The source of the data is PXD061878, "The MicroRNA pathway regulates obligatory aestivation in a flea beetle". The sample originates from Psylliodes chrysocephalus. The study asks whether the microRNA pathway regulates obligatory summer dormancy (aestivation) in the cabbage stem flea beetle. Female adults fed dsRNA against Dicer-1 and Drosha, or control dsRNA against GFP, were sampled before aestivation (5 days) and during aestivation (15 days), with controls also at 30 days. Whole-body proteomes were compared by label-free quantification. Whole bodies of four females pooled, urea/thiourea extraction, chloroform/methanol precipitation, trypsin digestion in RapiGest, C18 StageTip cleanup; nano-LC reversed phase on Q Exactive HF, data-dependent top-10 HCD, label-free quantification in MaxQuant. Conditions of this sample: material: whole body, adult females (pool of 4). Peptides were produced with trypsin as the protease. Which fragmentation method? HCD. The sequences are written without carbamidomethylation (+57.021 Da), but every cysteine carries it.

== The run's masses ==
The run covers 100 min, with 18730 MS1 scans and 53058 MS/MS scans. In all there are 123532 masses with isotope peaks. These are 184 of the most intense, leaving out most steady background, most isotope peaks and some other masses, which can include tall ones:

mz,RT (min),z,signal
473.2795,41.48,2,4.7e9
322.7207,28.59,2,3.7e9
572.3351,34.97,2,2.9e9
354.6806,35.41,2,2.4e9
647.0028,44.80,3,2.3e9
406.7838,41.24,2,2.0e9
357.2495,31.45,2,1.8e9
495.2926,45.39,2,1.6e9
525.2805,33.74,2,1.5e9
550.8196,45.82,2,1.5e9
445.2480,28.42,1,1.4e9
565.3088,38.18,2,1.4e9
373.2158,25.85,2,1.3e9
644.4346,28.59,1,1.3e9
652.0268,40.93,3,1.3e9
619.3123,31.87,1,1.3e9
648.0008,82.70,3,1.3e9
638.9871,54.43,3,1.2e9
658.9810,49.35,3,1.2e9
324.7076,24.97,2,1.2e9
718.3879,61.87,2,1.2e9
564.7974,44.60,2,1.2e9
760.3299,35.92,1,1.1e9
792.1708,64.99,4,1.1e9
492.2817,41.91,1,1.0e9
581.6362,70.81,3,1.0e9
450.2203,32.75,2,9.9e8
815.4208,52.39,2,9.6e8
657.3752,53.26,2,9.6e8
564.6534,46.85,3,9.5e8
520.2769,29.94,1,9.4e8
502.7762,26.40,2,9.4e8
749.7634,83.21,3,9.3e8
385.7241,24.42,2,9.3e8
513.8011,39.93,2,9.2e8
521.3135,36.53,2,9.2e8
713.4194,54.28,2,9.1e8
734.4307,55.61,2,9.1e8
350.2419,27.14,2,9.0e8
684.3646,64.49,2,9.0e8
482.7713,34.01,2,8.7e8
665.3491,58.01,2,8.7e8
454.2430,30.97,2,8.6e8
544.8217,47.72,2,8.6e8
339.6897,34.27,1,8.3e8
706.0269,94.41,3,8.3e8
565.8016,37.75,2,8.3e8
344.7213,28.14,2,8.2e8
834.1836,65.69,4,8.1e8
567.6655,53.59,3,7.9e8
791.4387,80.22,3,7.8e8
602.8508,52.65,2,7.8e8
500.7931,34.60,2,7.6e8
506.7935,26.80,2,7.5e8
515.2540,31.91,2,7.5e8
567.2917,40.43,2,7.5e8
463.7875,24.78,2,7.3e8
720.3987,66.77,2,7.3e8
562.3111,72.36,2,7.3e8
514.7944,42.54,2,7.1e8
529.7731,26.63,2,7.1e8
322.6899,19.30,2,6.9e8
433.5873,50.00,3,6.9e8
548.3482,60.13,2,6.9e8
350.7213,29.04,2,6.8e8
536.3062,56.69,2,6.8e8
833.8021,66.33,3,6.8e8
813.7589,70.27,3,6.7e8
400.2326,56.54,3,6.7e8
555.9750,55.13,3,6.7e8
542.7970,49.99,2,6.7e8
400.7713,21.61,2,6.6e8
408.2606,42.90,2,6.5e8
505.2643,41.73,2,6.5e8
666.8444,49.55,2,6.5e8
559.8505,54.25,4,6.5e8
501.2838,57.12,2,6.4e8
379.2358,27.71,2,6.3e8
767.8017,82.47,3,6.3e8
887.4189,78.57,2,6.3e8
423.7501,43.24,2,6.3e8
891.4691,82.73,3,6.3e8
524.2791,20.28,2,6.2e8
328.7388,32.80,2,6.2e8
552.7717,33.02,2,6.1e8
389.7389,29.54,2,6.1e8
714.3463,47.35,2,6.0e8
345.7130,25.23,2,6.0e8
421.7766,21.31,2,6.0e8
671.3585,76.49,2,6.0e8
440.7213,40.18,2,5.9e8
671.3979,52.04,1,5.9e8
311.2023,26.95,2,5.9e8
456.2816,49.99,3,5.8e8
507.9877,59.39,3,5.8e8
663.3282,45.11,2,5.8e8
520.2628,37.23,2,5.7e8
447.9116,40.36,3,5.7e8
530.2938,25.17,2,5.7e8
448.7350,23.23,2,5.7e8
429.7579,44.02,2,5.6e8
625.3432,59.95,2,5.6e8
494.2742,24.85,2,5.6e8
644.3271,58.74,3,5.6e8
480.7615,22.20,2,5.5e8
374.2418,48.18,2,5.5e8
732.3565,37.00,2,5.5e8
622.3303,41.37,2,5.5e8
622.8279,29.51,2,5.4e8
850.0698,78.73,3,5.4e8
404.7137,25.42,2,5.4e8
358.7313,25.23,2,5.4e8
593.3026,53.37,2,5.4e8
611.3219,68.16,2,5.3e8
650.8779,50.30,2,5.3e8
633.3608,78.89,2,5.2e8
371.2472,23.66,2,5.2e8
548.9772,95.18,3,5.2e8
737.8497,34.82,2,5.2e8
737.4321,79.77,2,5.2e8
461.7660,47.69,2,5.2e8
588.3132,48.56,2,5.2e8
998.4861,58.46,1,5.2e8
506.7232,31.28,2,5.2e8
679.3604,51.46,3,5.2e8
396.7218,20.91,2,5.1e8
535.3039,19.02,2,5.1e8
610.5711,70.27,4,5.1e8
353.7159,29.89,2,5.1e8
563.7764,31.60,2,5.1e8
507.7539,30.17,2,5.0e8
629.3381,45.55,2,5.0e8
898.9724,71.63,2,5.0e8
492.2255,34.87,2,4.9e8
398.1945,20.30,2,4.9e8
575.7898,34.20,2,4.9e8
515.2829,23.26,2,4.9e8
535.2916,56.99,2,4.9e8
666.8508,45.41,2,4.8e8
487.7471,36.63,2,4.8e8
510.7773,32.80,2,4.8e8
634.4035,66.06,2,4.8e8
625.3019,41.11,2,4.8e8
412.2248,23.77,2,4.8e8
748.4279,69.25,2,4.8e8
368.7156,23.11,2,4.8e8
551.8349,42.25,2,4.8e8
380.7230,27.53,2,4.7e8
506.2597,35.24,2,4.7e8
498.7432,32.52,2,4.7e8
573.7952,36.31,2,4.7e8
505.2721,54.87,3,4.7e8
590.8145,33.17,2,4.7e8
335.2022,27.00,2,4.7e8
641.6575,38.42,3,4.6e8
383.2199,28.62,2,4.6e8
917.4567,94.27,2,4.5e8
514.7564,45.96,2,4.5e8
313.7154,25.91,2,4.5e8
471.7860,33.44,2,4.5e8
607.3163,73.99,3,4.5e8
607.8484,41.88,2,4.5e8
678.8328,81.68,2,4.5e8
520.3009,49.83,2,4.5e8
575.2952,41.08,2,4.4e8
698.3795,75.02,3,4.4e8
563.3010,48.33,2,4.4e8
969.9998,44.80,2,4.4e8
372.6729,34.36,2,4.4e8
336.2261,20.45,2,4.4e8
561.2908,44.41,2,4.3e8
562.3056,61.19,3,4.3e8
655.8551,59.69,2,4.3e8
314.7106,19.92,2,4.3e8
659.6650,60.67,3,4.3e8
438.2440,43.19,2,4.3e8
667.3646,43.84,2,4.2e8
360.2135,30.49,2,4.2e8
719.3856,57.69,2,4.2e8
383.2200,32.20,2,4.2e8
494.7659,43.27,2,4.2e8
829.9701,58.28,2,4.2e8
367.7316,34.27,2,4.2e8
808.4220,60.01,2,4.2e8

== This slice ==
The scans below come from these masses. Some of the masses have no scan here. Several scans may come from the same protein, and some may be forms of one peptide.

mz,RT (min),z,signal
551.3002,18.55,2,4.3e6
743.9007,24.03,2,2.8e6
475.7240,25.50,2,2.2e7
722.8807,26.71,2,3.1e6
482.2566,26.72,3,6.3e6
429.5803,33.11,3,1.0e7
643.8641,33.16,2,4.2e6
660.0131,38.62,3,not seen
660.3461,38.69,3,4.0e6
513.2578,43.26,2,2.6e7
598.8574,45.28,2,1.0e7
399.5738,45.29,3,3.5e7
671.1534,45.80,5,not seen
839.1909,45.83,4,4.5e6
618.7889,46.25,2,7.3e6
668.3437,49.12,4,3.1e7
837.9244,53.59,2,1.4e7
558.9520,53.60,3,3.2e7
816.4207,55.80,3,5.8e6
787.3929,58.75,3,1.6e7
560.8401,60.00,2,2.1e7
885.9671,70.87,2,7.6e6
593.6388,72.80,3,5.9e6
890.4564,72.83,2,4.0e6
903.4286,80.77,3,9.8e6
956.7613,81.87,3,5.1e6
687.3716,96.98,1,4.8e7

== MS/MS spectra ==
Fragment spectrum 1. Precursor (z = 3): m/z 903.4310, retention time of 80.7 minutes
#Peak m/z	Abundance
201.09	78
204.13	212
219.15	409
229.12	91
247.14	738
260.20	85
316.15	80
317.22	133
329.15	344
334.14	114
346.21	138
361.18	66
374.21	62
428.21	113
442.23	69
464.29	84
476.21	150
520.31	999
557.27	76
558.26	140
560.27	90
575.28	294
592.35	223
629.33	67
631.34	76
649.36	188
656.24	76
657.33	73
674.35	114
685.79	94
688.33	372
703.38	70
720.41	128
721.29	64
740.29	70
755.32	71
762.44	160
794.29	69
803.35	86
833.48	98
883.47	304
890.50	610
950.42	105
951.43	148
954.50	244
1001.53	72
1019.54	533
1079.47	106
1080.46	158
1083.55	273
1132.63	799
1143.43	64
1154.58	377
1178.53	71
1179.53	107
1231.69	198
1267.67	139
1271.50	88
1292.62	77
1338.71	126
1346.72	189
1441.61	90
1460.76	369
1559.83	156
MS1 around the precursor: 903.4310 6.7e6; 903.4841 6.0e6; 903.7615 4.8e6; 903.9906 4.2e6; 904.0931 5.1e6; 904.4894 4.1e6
Identified fragments:
mz,ion
204.13,y2
317.22,y3
334.14,b3
464.29,y4
592.35,y6
703.38,y7-NH3
720.41,y7
740.29,b6
794.29,b7-NH3
883.47,y8
954.50,y9
1083.55,y10
1154.58,y11
1267.67,y12
1271.50,b11
1338.71,y13
1441.61,b13
Proposed peptides:
- GEFYNEASNMQVAIAEAYQAGFLGK (0.99)
From: NADH dehydrogenase [ubiquinone] flavoprotein 1, mitochondrial (PSYICH_LOCUS5949, A0A9P0GCY7)

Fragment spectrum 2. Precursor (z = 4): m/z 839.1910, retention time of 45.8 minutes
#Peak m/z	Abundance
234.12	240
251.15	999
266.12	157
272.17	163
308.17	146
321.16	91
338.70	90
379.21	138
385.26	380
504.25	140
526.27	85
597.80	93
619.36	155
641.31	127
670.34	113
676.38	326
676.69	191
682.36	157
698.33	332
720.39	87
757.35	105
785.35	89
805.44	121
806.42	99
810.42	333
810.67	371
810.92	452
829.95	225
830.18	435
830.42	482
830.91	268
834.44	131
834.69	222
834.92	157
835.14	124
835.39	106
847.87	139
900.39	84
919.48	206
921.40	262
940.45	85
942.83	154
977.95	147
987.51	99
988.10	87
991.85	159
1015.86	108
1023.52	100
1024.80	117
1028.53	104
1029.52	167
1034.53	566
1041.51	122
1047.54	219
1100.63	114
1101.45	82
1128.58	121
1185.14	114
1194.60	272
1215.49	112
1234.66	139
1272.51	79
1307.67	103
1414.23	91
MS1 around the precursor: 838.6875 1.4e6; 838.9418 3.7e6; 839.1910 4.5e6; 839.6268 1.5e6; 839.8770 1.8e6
Identified fragments:
mz,ion
251.15,b2
266.12,int HGA
308.17,b3
338.70,y6 2+
379.21,b4
385.26,y3
526.27,b5
597.80,y10 2+
619.36,y5
670.34,b7
676.38,y6
682.36,b20 3+
785.35,b8
805.44,y7
810.42,y30 4+
810.67,y30 4+ isotope
810.92,y30 4+ 2nd isotope
834.44,parent-NH3 4+
834.69,parent-NH3 4+ isotope
919.48,y8
942.83,y26 3+
987.51,b19 2+
991.85,y27 3+
1028.53,y18 2+
1029.52,y9-H2O
1034.53,y29 3+
1047.54,y9
1128.58,y20 2+
1185.14,y21 2+
1194.60,y10
1234.66,y22 2+
1307.67,y11
Proposed peptides:
- LHGAFGSDVVLLSRPEHASAIFQNEGPHPIR isolated at M+2 (0.99)
From: Cytochrome P450 (PSYICH_LOCUS5579, A0A9P0CUL1)

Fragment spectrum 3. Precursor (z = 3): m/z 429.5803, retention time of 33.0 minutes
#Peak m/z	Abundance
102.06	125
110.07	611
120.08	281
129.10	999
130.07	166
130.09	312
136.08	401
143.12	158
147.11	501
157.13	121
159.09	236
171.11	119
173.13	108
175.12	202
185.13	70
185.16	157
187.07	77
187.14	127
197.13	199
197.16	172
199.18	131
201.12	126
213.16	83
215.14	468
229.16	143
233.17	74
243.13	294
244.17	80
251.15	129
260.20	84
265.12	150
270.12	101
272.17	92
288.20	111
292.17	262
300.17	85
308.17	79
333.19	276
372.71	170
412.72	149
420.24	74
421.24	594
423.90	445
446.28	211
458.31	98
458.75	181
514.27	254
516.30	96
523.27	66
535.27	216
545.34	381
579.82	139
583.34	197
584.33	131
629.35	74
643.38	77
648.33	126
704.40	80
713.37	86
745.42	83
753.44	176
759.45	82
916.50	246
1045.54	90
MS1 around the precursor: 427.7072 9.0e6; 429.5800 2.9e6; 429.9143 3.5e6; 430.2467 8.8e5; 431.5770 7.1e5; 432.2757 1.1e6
Identified fragments:
mz,ion
102.06,immonium E
110.07,immonium H
129.10,y1-H2O
130.09,y1-NH3
136.08,immonium Y
143.12,int GL-CO
147.11,y1
159.09,immonium W
171.11,int GL
215.14,int LE-CO
243.13,int LE
251.15,int LH
292.17,y4 2+
308.17,int GLH
333.19,y2
412.72,b7-NH3 2+
421.24,b7 2+
423.90,parent-NH3 3+
446.28,y3
458.75,y7 2+
514.27,y8-H2O 2+
523.27,y8 2+
579.82,y9 2+
583.34,y4
704.40,b6
753.44,y6
916.50,y7
1045.54,y8
Proposed peptides:
- KLEYGLHLWK (0.99)
From: Cytochrome P450 (PSYICH_LOCUS5579, A0A9P0CUL1)

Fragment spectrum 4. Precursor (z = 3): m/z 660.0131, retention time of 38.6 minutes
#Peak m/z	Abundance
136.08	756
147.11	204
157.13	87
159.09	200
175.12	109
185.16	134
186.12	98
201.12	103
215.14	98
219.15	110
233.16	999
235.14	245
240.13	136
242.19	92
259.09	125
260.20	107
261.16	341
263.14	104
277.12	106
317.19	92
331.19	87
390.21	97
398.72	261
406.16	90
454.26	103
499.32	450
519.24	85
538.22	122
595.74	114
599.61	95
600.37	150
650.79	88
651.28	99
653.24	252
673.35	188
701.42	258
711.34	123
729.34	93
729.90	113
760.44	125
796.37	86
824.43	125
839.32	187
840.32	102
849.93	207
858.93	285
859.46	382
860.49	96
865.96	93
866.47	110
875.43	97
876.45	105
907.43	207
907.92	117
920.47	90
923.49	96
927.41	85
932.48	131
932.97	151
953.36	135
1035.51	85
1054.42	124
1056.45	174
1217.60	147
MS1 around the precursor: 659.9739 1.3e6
Identified fragments:
mz,ion
147.11,y1
233.16,a2
240.13,int PAA
242.19,y2-H2O
260.20,y2
261.16,b2
390.21,b3
406.16,int FEE
499.32,y5
519.24,b4
600.37,y6
673.35,y13 2+
701.42,y7
729.90,y14 2+
760.44,b6
849.93,y16-H2O 2+
858.93,y16 2+
907.43,b17-NH3 2+
932.48,y17 2+
1217.60,y12
Proposed peptides:
- LFEEIKNDEGTTTPAALK isolated at M+1 (0.99)
From: Cytochrome P450 (PSYICH_LOCUS5579, A0A9P0CUL1)

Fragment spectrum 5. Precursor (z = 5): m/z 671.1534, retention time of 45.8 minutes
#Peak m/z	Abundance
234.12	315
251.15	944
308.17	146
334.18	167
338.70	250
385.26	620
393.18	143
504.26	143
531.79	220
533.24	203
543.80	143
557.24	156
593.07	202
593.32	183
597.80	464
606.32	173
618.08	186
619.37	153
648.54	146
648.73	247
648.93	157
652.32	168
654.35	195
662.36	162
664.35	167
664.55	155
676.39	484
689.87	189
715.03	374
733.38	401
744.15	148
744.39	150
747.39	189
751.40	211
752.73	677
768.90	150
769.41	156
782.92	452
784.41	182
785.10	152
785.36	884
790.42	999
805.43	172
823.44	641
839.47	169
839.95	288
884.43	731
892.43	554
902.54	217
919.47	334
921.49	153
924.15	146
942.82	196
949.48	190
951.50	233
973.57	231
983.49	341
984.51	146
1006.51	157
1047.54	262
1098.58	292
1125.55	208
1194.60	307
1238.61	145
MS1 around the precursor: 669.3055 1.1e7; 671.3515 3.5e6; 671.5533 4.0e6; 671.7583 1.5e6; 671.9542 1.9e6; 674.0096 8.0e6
Identified fragments:
mz,ion
251.15,b2
308.17,b3
338.70,y6 2+
385.26,y3
393.18,b8 2+
597.80,y10 2+
619.37,y5
648.54,y30 5+
652.32,b7-H2O
654.35,y11 2+
676.39,y6
689.87,y12 2+
715.03,y19 3+
733.38,y13 2+
752.73,y20 3+
768.90,y14 2+
769.41,y14 2+ isotope
785.36,b8
790.42,y21 3+
805.43,y7
823.44,y22 3+
839.95,b16 2+
884.43,b9
919.47,y8
942.82,y26 3+
983.49,b10
1047.54,y9
1194.60,y10
Proposed peptides:
- LHGAFGSDVVLLSRPEHASAIFQNEGPHPIR (0.99)
From: Cytochrome P450 (PSYICH_LOCUS5579, A0A9P0CUL1)

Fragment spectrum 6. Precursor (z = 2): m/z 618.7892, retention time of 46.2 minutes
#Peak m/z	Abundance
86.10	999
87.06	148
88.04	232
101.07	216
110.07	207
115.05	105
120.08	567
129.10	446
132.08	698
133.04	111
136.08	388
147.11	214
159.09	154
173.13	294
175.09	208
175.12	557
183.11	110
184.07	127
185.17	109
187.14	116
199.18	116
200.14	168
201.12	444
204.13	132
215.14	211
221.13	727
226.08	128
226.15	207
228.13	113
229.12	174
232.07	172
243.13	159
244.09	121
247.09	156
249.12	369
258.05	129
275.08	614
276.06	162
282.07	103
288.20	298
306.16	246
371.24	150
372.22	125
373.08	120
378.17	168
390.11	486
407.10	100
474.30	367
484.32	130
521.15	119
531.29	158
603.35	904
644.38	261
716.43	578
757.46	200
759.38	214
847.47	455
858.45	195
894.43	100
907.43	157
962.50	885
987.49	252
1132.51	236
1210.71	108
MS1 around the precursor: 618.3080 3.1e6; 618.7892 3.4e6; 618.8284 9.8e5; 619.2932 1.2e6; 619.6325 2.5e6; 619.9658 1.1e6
Identified fragments:
mz,ion
86.10,immonium L/I
87.06,a1
88.04,immonium D
133.04,immonium C(cam)
175.12,y1
247.09,a2
258.05,b2-NH3
275.08,b2
288.20,y2
373.08,b3-NH3
390.11,b3
407.10,int CDM
474.30,y4
521.15,b4
603.35,y5
716.43,y6
847.47,y7
962.50,y8
Proposed peptides:
- NCDMIESVLR (0.99)
From: Cytochrome P450 (PSYICH_LOCUS5579, A0A9P0CUL1)

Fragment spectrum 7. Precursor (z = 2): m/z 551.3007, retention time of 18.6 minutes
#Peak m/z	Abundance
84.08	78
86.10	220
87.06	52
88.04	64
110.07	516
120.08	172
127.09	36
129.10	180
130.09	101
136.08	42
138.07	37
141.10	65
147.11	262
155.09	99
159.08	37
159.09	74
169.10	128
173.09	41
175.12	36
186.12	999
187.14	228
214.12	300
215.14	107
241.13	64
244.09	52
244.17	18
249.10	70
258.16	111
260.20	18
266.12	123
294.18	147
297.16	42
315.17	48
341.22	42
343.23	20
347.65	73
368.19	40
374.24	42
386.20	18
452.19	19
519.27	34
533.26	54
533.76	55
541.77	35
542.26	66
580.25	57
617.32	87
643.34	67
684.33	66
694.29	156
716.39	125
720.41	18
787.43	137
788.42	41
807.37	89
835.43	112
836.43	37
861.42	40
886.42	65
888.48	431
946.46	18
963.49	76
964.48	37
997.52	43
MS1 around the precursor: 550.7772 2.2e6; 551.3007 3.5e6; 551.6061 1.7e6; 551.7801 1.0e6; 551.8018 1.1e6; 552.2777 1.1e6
Identified fragments:
mz,ion
84.08,immonium K-NH3
86.10,immonium L/I
87.06,a1
129.10,y1-H2O
130.09,y1-NH3
147.11,y1
173.09,int TA
186.12,a2
214.12,b2
244.09,int NE
260.20,y2
297.16,b3-H2O
315.17,b3
368.19,b4-H2O
374.24,y3
386.20,b4
617.32,y5
716.39,y6
787.43,y7
888.48,y8
Proposed peptides:
- NVTAVNENIK (0.99)
From: Cytochrome P450 (PSYICH_LOCUS5579, A0A9P0CUL1)
Probable second peptide in the scan: HQDAQNLFK (2+), giving b2 266.12, y2 294.18, b4 452.19, b5 580.25, b6 694.29, y6 720.41, b7 807.37

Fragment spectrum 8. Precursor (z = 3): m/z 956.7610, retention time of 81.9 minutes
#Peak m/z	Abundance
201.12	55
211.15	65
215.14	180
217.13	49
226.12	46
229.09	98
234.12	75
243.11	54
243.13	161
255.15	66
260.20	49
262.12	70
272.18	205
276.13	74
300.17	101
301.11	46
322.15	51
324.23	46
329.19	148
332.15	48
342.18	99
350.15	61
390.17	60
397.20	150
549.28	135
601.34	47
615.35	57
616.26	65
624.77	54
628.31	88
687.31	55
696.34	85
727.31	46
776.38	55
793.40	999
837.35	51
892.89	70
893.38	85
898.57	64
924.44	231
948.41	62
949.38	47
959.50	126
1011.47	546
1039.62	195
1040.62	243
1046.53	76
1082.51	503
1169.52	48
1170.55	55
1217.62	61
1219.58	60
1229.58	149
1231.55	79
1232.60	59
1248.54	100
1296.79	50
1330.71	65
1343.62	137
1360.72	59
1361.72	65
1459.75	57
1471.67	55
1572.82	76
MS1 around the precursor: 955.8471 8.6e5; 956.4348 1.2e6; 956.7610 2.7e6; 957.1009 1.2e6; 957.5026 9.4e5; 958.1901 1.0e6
Identified fragments:
mz,ion
201.12,int LS
234.12,int NF-CO
243.11,int QN
255.15,y2-NH3
262.12,int NF
272.18,y2
276.13,int FQ
300.17,b2
301.11,int NDA
329.19,y3
397.20,y7 2+
549.28,y5
687.31,b6
696.34,y6
727.31,b7-NH3
776.38,y7-NH3
793.40,y7
924.44,y8
948.41,b9
1011.47,y9
1082.51,y10
1229.58,y11
1248.54,b12
1343.62,y12
1471.67,y13
Proposed peptides:
- WLSNDAGGFGNEFQNFASMPFGYGPR isolated at M+2 (0.98)
From: Cytochrome P450 (PSYICH_LOCUS5579, A0A9P0CUL1)

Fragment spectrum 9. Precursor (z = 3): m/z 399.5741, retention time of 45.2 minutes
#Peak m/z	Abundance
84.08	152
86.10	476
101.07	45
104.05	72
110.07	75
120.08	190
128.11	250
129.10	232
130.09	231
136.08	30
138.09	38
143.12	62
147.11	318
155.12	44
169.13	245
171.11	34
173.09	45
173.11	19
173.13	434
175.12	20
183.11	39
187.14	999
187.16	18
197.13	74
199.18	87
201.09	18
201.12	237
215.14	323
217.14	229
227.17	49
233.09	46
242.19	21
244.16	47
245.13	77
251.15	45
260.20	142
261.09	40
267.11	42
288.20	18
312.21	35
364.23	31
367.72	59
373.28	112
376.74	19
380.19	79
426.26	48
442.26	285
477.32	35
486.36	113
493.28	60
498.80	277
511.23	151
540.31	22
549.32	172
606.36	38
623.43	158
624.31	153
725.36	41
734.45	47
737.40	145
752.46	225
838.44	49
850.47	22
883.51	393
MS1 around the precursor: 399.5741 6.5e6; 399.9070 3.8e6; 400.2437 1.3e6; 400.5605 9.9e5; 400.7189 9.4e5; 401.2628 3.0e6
Identified fragments:
mz,ion
84.08,immonium K-NH3
86.10,immonium L/I
104.05,immonium M
110.07,immonium H
129.10,y1-H2O
130.09,y1-NH3
147.11,y1
173.13,a2
183.11,b2-H2O
187.14,y3 2+
197.13,int TL-H2O
199.18,int LL-CO
201.12,b2
215.14,int TL
217.14,int LM-CO
227.17,int LL
233.09,int ME-CO
242.19,y2-H2O
245.13,int LM
251.15,int HL
260.20,y2
261.09,int ME
267.11,int EH
312.21,y5 2+
364.23,int HLL
373.28,y3
376.74,y6 2+
380.19,int EHL
442.26,y7 2+
477.32,int HLLL
486.36,y4
493.28,int EHLL
498.80,y8 2+
511.23,int LMEH
540.31,y9-H2O 2+
549.32,y9 2+
623.43,y5
752.46,y6
883.51,y7
Proposed peptides:
- VTLMEHLLLK (0.99)
From: Cytochrome P450 (PSYICH_LOCUS5579, A0A9P0CUL1)

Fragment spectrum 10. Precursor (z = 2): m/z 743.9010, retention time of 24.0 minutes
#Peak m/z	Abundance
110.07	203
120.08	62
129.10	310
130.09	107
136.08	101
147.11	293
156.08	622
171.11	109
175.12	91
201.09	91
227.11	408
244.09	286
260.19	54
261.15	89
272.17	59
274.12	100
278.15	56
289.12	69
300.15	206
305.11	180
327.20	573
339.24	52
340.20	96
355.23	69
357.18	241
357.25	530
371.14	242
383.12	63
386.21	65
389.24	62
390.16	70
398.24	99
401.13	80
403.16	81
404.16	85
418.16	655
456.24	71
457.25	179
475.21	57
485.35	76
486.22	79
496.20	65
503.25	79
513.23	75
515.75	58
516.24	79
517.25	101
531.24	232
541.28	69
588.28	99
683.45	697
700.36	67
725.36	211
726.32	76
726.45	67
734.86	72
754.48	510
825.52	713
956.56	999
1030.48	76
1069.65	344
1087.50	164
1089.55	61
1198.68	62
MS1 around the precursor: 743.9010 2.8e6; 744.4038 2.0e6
Identified fragments:
mz,ion
129.10,y1-H2O
130.09,y1-NH3
147.11,y1
244.09,int NE
260.19,y2
274.12,int MAA
289.12,b3
327.20,int PTK
339.24,y3-H2O
357.18,int NEL
357.25,y3
390.16,a4
398.24,int APTK
401.13,b4-NH3
418.16,b4
485.35,y4
503.25,a5
513.23,b5-H2O
531.24,b5
683.45,y6
754.48,y7
825.52,y8
956.56,y9
1069.65,y10
1198.68,y11
Proposed peptides:
- SSNELMAAPTKPLK (0.99)
From: Cytochrome P450 (PSYICH_LOCUS5579, A0A9P0CUL1)

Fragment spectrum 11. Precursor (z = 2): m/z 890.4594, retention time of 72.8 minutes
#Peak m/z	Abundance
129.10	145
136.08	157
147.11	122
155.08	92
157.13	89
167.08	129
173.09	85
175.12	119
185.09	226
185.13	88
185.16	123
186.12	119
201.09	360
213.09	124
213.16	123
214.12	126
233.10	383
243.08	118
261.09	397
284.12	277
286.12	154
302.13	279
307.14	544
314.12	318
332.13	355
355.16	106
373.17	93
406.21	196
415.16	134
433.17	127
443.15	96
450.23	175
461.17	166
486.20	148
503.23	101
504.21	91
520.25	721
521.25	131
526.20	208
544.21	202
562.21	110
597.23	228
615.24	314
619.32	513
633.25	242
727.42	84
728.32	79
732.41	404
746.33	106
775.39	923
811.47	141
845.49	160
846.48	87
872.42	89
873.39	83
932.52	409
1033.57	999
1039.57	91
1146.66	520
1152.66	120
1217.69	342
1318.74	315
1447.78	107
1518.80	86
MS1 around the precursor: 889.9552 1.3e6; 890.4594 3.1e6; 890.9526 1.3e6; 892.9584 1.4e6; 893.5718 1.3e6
Identified fragments:
mz,ion
129.10,y1-H2O
147.11,y1
155.08,int TA-H2O
157.13,int AI-CO
173.09,int TA
185.13,int AI
185.16,int IV-CO
186.12,int VN-CO
201.09,int AE
213.16,int IV
214.12,int VN
233.10,a2
243.08,b2-H2O
261.09,b2
284.12,int AET-H2O
302.13,int AET
307.14,y2
314.12,b3-H2O
332.13,b3
373.17,int AETA
406.21,y3
433.17,a4
461.17,b4
503.23,y4-NH3
520.25,y4
544.21,b5-H2O
562.21,b5
615.24,b6-H2O
619.32,y5
633.25,b6
732.41,y6
746.33,b7
845.49,y7
932.52,y8
1033.57,y9
1146.66,y10
1217.69,y11
1318.74,y12
1447.78,y13
Proposed peptides:
- EMAETAITSLIVNVCK isolated at M+1 (0.99)
From: Cytochrome P450 (PSYICH_LOCUS5579, A0A9P0CUL1)

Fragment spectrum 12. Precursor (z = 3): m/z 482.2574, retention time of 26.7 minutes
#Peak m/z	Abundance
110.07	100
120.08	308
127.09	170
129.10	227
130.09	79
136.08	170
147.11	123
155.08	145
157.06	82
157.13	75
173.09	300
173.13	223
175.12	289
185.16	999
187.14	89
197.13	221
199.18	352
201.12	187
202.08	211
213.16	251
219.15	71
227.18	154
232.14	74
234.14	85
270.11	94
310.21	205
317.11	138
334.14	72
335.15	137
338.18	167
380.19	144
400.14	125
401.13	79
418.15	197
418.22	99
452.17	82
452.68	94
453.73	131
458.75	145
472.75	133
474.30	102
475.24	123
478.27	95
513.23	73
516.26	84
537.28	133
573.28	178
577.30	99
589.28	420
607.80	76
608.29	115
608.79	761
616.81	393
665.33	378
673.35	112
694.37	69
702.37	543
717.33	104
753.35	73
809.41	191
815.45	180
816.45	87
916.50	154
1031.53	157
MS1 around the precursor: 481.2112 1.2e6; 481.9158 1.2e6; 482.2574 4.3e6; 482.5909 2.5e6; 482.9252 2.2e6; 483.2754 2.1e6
Identified fragments:
mz,ion
110.07,immonium H
136.08,immonium Y
175.12,y1
185.16,a2
213.16,b2
317.11,int SND
338.18,y2
418.15,int SNDT
458.75,y7 2+
475.24,y3
478.27,int IINH
516.26,y8 2+
589.28,y4
607.80,y10-H2O 2+
608.29,y10-NH3 2+
616.81,y10 2+
673.35,y11 2+
702.37,y5
815.45,y6
916.50,y7
1031.53,y8
Proposed peptides:
- VLSNDTIINHYR (0.99)
From: Cytochrome P450 (PSYICH_LOCUS5579, A0A9P0CUL1)

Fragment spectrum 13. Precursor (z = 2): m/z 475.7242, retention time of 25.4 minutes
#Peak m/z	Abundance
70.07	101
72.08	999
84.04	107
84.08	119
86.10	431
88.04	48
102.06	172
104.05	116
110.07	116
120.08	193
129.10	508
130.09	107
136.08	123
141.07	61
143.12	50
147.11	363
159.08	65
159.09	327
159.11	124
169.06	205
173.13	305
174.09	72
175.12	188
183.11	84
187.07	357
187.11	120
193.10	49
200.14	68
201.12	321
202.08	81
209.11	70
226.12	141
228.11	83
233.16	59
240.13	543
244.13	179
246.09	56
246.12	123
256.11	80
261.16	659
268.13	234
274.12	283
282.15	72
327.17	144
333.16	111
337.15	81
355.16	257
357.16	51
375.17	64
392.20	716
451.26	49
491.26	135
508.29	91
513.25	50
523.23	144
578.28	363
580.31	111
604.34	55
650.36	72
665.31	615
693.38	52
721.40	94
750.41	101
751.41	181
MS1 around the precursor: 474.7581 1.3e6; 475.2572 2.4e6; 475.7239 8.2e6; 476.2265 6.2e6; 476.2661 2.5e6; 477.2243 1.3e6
Identified fragments:
mz,ion
72.08,immonium V
84.04,immonium E-H2O
84.08,immonium K-NH3
102.06,a1
104.05,immonium M
129.10,y1-H2O
130.09,y1-NH3
147.11,y1
159.08,a2
159.09,immonium W
159.11,int VS-CO
169.06,b2-H2O
187.07,b2
187.11,int VS
244.13,y2-NH3
246.09,int MN
246.12,int SW-CO
256.11,int SW-H2O
261.16,y2
268.13,b3-H2O
274.12,int SW
333.16,y5 2+
355.16,b4-H2O
375.17,y3-NH3
392.20,y3
578.28,y4
665.31,y5
Proposed peptides:
- EGVSWMNK (0.99)
From: NADH dehydrogenase [ubiquinone] flavoprotein 1, mitochondrial (PSYICH_LOCUS5949, A0A9P0GCY7)

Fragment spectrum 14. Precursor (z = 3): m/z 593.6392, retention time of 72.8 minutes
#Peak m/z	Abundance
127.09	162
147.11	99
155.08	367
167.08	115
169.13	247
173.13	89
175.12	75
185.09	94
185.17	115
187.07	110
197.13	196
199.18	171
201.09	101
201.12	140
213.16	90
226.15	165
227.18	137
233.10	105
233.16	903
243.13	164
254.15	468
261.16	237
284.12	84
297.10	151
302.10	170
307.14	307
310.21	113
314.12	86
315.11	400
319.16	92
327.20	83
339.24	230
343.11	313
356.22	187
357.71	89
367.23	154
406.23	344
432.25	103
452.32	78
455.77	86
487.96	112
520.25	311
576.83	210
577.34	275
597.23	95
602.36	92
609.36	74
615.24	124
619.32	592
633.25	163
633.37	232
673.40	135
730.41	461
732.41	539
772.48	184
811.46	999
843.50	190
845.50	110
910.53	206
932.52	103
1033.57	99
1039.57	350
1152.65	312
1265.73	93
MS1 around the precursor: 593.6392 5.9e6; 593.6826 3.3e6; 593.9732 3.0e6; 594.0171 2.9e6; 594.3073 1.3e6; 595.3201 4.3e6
Identified fragments:
mz,ion
147.11,y1
233.10,a2
307.14,y2
314.12,b3-H2O
327.20,int IVN
520.25,y4
615.24,b6-H2O
619.32,y5
633.25,b6
732.41,y6
845.50,y7
932.52,y8
1033.57,y9
Proposed peptides:
- EMAETAITSLIVNVCK (0.99)
From: Cytochrome P450 (PSYICH_LOCUS5579, A0A9P0CUL1)

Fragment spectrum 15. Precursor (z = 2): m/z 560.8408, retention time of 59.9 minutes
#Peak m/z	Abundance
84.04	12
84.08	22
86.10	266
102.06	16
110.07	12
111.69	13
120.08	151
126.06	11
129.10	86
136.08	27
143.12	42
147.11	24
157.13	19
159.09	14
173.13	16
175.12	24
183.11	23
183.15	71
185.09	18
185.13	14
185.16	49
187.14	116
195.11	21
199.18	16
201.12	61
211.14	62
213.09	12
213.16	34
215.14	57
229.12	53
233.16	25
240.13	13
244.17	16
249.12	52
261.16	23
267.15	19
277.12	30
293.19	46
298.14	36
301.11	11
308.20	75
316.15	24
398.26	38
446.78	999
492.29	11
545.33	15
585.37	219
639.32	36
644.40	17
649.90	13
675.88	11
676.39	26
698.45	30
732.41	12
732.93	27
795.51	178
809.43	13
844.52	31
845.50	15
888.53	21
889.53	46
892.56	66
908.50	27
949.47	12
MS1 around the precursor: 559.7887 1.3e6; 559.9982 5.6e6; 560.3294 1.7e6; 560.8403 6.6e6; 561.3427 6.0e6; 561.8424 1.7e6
Identified fragments:
mz,ion
86.10,immonium L/I
175.12,y1
183.15,int PI-CO
185.09,int DP-CO
195.11,int PP
201.12,a2
211.14,int PI
213.09,int DP
229.12,b2
293.19,y5 2+
308.20,int PPI
398.26,y7 2+
446.78,y8 2+
585.37,y5
698.45,y6
795.51,y7
892.56,y8
Proposed peptides:
- LDPPIPILSR (0.99)
From: Cytochrome P450 (PSYICH_LOCUS5579, A0A9P0CUL1)

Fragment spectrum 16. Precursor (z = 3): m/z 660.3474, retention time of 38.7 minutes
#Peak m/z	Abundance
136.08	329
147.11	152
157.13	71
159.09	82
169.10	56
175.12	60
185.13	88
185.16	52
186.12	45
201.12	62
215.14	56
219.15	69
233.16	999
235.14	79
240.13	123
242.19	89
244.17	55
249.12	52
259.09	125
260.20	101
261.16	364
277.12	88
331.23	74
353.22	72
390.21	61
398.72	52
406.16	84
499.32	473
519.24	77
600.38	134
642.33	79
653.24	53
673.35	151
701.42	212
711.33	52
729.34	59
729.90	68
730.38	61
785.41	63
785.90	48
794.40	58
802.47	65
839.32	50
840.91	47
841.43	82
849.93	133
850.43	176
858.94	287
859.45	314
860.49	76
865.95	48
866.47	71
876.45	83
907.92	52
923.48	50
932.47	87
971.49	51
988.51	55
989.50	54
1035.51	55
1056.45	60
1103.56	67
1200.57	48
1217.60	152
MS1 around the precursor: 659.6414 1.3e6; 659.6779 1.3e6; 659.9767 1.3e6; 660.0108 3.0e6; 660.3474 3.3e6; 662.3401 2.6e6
Identified fragments:
mz,ion
147.11,y1
157.13,int AL-CO
169.10,int PA
185.13,int AL
233.16,a2
240.13,int PAA
242.19,y2-H2O
249.12,int FE-CO
259.09,int EE
260.20,y2
261.16,b2
277.12,int FE
331.23,y3
353.22,int PAAL
390.21,b3
406.16,int FEE
499.32,y5
519.24,b4
600.38,y6
673.35,y13 2+
701.42,y7
729.90,y14 2+
785.41,y15-H2O 2+
785.90,y15-NH3 2+
794.40,y15 2+
802.47,y8
849.93,y16-H2O 2+
850.43,y16-NH3 2+
858.94,y16 2+
923.48,y17-H2O 2+
932.47,y17 2+
971.49,b8-H2O
989.50,b8
1103.56,y11
1200.57,y12-NH3
1217.60,y12
Proposed peptides:
- LFEEIKNDEGTTTPAALK isolated at M+2 (0.99)
From: Cytochrome P450 (PSYICH_LOCUS5579, A0A9P0CUL1)

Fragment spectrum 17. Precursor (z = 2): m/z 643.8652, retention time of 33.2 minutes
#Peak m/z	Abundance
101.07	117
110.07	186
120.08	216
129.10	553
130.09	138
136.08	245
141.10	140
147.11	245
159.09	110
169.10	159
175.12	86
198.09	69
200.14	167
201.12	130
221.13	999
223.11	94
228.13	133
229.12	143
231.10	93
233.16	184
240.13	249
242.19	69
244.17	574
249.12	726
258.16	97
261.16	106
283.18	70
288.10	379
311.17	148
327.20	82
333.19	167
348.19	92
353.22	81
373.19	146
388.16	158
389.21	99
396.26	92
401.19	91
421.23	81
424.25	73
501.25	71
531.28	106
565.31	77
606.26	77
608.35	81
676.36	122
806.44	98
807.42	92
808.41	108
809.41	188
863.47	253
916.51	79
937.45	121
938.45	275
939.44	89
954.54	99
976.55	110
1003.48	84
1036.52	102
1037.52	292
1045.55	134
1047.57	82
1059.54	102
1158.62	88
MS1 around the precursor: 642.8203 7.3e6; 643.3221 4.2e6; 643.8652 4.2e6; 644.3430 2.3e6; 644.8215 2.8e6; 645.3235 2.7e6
The same neutral mass as scan 3, at another charge and at about the same time. The peaks in common include scan 3's b7 2+, y1, y2, y7 and y8.
Identified fragments:
mz,ion
110.07,immonium H
129.10,y1-H2O
130.09,y1-NH3
136.08,immonium Y
147.11,y1
159.09,immonium W
242.19,b2
333.19,y2
353.22,b3-H2O
421.23,b7 2+
916.51,y7
954.54,b8
1045.55,y8
1158.62,y9
Proposed peptides:
- KLEYGLHLWK (0.99)
From: Cytochrome P450 (PSYICH_LOCUS5579, A0A9P0CUL1)

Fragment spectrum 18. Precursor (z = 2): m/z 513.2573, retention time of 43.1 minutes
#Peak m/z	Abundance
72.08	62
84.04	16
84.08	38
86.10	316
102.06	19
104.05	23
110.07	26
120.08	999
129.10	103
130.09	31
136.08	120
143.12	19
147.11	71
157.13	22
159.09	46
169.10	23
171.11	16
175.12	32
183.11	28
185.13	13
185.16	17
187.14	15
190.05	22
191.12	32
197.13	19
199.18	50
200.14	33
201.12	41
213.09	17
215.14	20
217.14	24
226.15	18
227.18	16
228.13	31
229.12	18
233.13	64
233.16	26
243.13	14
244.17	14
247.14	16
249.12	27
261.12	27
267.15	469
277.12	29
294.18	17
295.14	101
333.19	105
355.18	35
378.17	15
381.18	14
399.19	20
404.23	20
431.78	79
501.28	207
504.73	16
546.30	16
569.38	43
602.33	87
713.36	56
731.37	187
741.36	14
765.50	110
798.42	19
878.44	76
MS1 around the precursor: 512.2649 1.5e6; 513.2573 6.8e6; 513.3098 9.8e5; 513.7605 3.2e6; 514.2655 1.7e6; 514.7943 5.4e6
Identified fragments:
mz,ion
84.04,immonium E-H2O
84.08,immonium K-NH3
102.06,immonium E
120.08,immonium F
129.10,y1-H2O
130.09,y1-NH3
147.11,y1
159.09,immonium W
169.10,int PA
249.12,int FE-CO
267.15,a2
277.12,int FE
295.14,b2
333.19,y2
355.18,int PAW
378.17,int FET
399.19,int ETPA
404.23,y3
501.28,y4
602.33,y5
713.36,y6-H2O
731.37,y6
878.44,y7
Proposed peptides:
- FFETPAWK (0.99)
From: Cytochrome P450 (PSYICH_LOCUS5579, A0A9P0CUL1)

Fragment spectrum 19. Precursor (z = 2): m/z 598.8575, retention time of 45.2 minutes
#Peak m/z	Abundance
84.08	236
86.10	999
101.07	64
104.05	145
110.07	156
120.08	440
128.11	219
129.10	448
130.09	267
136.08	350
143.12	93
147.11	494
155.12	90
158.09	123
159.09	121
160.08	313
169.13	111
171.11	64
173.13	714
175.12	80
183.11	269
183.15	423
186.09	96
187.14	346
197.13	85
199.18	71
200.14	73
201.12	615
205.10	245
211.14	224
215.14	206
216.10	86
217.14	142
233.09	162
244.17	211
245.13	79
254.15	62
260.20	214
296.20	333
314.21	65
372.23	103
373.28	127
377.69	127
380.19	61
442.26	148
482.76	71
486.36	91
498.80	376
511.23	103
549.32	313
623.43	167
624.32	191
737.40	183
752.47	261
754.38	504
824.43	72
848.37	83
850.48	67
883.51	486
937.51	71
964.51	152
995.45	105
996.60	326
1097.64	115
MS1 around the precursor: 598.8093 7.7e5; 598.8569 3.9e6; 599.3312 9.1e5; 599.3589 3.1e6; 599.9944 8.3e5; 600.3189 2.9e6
The same neutral mass as scan 9, at another charge and at about the same time. The peaks in common include scan 9's y3, y4, y5, y6, y7, y7 2+, y8 2+ and y9 2+.
Identified fragments:
mz,ion
84.08,immonium K-NH3
86.10,immonium L/I
104.05,immonium M
110.07,immonium H
129.10,y1-H2O
130.09,y1-NH3
147.11,y1
173.13,a2
183.11,b2-H2O
187.14,int TL-CO
197.13,int TL-H2O
201.12,b2
215.14,int TL
217.14,int LM-CO
245.13,int LM
260.20,y2
296.20,b3-H2O
314.21,b3
373.28,y3
380.19,int EHL
442.26,y7 2+
486.36,y4
498.80,y8 2+
549.32,y9 2+
623.43,y5
752.47,y6
824.43,b7
883.51,y7
937.51,b8
996.60,y8
1097.64,y9
Proposed peptides:
- VTLMEHLLLK (0.99)
From: Cytochrome P450 (PSYICH_LOCUS5579, A0A9P0CUL1)

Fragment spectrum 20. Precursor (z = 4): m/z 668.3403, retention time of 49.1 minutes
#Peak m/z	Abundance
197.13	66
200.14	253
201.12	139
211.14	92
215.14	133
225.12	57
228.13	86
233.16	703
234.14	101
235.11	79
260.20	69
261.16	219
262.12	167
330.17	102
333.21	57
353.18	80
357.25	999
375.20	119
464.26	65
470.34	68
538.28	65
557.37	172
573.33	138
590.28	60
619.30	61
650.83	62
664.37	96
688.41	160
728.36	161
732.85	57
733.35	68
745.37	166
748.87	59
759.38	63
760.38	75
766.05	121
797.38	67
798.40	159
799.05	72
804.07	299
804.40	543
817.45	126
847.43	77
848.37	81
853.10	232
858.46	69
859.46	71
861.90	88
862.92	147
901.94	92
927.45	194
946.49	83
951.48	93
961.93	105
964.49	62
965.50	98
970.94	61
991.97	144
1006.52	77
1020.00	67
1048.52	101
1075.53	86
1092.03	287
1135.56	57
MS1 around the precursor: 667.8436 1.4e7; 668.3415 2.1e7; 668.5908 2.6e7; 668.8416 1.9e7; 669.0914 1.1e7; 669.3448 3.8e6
Identified fragments:
mz,ion
200.14,int NI-CO
201.12,int IS
211.14,int IP
228.13,int NI
233.16,a2
260.20,y2
261.16,b2
262.12,int FN
330.17,int TVE
357.25,y3
375.20,b3
470.34,y4
538.28,y9 2+
557.37,y5
688.41,y6
728.36,y19 3+
748.87,b13 2+
766.05,y20 3+
798.40,b14 2+
804.07,y21 3+
804.40,b21 3+
817.45,y7
853.10,y22 3+
862.92,b15 2+
901.94,y15 2+
927.45,b16 2+
946.49,y8
951.48,y16 2+
964.49,b9-H2O
965.50,b9-NH3
991.97,b17 2+
1020.00,y17 2+
1048.52,y18 2+
1075.53,y9
1092.03,y19 2+
Proposed peptides:
- LFNISGHVNRPCTVEEEMSIPLK (0.99)
From: NADH dehydrogenase [ubiquinone] flavoprotein 1, mitochondrial (PSYICH_LOCUS5949, A0A9P0GCY7)

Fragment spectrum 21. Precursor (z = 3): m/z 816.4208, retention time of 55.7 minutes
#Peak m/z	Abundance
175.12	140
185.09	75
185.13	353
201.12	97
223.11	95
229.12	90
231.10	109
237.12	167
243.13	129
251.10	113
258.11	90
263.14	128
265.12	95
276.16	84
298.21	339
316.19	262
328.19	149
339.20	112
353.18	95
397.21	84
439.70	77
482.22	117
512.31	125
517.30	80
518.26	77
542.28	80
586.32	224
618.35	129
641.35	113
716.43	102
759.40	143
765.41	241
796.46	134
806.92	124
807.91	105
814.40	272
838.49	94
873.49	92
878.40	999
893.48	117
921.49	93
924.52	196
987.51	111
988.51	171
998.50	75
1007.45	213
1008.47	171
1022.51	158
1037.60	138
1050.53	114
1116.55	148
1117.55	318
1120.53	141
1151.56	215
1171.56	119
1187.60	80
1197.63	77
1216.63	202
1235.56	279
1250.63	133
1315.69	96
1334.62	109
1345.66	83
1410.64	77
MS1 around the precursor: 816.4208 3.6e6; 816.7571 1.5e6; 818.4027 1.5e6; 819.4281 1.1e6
Identified fragments:
mz,ion
276.16,y2
339.20,int QPL
517.30,y4
586.32,b5
618.35,y5
765.41,y6
796.46,b7
893.48,y7
924.52,b8
1022.51,y8
1037.60,b9
1116.55,y18 2+
1151.56,y9
1197.63,b10
1250.63,y10
1410.64,y11
Proposed peptides:
- KSIEQPLQLCVEEQFTQIEK (0.99)
From: Cytochrome P450 (PSYICH_LOCUS5579, A0A9P0CUL1)

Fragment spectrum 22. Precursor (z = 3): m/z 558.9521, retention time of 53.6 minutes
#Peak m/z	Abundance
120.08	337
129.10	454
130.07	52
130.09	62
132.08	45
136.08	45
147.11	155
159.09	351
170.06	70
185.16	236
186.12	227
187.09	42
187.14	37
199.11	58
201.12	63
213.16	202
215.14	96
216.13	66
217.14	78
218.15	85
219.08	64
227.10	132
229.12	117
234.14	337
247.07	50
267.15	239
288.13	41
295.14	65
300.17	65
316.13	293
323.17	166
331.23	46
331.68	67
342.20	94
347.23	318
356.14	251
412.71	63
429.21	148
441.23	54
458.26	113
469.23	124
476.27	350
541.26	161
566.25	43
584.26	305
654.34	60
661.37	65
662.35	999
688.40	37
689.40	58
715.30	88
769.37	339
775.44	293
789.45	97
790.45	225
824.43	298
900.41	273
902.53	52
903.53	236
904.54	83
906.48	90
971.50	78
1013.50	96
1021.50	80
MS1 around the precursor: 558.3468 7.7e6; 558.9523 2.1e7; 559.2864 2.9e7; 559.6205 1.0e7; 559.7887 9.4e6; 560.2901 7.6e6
Identified fragments:
mz,ion
129.10,y1-H2O
130.09,y1-NH3
147.11,y1
159.09,immonium W
186.12,b2
199.11,int PE-CO
201.12,int IS
216.13,y2-H2O
219.08,int DM-CO
227.10,int PE
229.12,int ID
234.14,y2
247.07,int DM
288.13,int WE-CO
300.17,int LW
316.13,int WE
323.17,y5-NH3 2+
331.68,y5 2+
347.23,y3
356.14,int PEE
429.21,int LWE
458.26,y4-H2O
469.23,int PEEI
476.27,y4
541.26,b5
584.26,int PEEID
654.34,b6
662.35,y5
715.30,int PEEIDM
769.37,b7
775.44,y6
900.41,b8
906.48,y7
1013.50,b9
1021.50,y8
Proposed peptides:
- GKPEEIDMLWEISK (0.99)
From: NADH dehydrogenase [ubiquinone] flavoprotein 1, mitochondrial (PSYICH_LOCUS5949, A0A9P0GCY7)

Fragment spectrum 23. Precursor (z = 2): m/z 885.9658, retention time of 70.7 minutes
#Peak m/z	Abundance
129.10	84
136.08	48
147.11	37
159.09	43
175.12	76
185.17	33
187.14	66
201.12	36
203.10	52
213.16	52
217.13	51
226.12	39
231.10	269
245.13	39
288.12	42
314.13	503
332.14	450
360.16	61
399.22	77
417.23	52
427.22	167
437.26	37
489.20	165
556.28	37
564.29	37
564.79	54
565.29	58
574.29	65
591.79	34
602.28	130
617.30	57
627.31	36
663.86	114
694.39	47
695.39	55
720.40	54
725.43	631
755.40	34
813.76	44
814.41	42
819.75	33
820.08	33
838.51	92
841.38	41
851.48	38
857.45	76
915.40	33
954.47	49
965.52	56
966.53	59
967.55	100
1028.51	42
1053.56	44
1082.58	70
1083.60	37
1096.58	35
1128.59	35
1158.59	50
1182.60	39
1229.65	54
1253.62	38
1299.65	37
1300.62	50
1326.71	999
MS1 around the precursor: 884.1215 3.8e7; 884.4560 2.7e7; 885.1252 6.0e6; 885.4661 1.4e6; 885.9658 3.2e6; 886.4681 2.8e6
Identified fragments:
mz,ion
175.12,y1
201.12,int SL
203.10,a2
217.13,int PF-CO
231.10,b2
245.13,int PF
314.13,b3-H2O
332.14,b3
360.16,int PFD
427.22,b4-H2O
489.20,int PFDE
602.28,int PFDEI
663.86,y12 2+
720.40,y13 2+
725.43,y7
838.51,y8
915.40,b8-H2O
967.55,y9
1082.58,y10
1229.65,y11
1326.71,y12
Proposed peptides:
- TETIPFDEIPGPVSLR (0.99)
From: Cytochrome P450 (PSYICH_LOCUS5579, A0A9P0CUL1)

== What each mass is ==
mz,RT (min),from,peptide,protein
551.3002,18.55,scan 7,NVTAVNENIK,Cytochrome P450 (A0A9P0CUL1)
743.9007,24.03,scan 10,SSNELMAAPTKPLK,Cytochrome P450 (A0A9P0CUL1)
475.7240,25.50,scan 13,EGVSWMNK,"NADH dehydrogenase [ubiquinone] flavoprotein 1, mitochondrial (A0A9P0GCY7)"
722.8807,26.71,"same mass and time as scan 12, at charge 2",VLSNDTIINHYR,Cytochrome P450 (A0A9P0CUL1)
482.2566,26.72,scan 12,VLSNDTIINHYR,Cytochrome P450 (A0A9P0CUL1)
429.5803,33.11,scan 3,KLEYGLHLWK,Cytochrome P450 (A0A9P0CUL1)
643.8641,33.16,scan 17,KLEYGLHLWK,Cytochrome P450 (A0A9P0CUL1)
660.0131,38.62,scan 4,LFEEIKNDEGTTTPAALK isolated at M+1,Cytochrome P450 (A0A9P0CUL1)
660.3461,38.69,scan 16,LFEEIKNDEGTTTPAALK isolated at M+2,Cytochrome P450 (A0A9P0CUL1)
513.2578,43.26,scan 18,FFETPAWK,Cytochrome P450 (A0A9P0CUL1)
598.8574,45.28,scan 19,VTLMEHLLLK,Cytochrome P450 (A0A9P0CUL1)
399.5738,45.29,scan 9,VTLMEHLLLK,Cytochrome P450 (A0A9P0CUL1)
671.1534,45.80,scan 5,LHGAFGSDVVLLSRPEHASAIFQNEGPHPIR,Cytochrome P450 (A0A9P0CUL1)
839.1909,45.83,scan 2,LHGAFGSDVVLLSRPEHASAIFQNEGPHPIR isolated at M+2,Cytochrome P450 (A0A9P0CUL1)
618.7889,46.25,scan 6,NCDMIESVLR,Cytochrome P450 (A0A9P0CUL1)
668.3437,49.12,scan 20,LFNISGHVNRPCTVEEEMSIPLK,"NADH dehydrogenase [ubiquinone] flavoprotein 1, mitochondrial (A0A9P0GCY7)"
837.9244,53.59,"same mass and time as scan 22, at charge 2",GKPEEIDMLWEISK,"NADH dehydrogenase [ubiquinone] flavoprotein 1, mitochondrial (A0A9P0GCY7)"
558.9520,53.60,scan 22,GKPEEIDMLWEISK,"NADH dehydrogenase [ubiquinone] flavoprotein 1, mitochondrial (A0A9P0GCY7)"
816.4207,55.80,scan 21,KSIEQPLQLCVEEQFTQIEK,Cytochrome P450 (A0A9P0CUL1)
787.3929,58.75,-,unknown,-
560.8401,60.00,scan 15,LDPPIPILSR,Cytochrome P450 (A0A9P0CUL1)
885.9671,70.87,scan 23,TETIPFDEIPGPVSLR,Cytochrome P450 (A0A9P0CUL1)
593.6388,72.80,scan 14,EMAETAITSLIVNVCK,Cytochrome P450 (A0A9P0CUL1)
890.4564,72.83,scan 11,EMAETAITSLIVNVCK isolated at M+1,Cytochrome P450 (A0A9P0CUL1)
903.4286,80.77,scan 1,GEFYNEASNMQVAIAEAYQAGFLGK,"NADH dehydrogenase [ubiquinone] flavoprotein 1, mitochondrial (A0A9P0GCY7)"
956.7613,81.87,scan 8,WLSNDAGGFGNEFQNFASMPFGYGPR isolated at M+2,Cytochrome P450 (A0A9P0CUL1)
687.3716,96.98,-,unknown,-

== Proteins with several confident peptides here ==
- Scans 1, 13, 20 and 22: 4 peptides of NADH dehydrogenase [ubiquinone] flavoprotein 1, mitochondrial (PSYICH_LOCUS5949, A0A9P0GCY7). These scans cover residues 175-199, 290-312, 402-409 and 419-432 of its 475 residues.
- Scans 2, 3, 4, 5, 6, 7, 8, 9, 10, 11, 12, 14, 15, 16, 17, 18, 19, 21 and 23: 14 peptides of Cytochrome P450 (PSYICH_LOCUS5579, A0A9P0CUL1). These scans cover residues 47-56, 69-84, 141-171, 205-224, 298-315, 320-329, 352-361, 405-422, 437-458, 490-515, 521-536 and 549-562 of its 569 residues.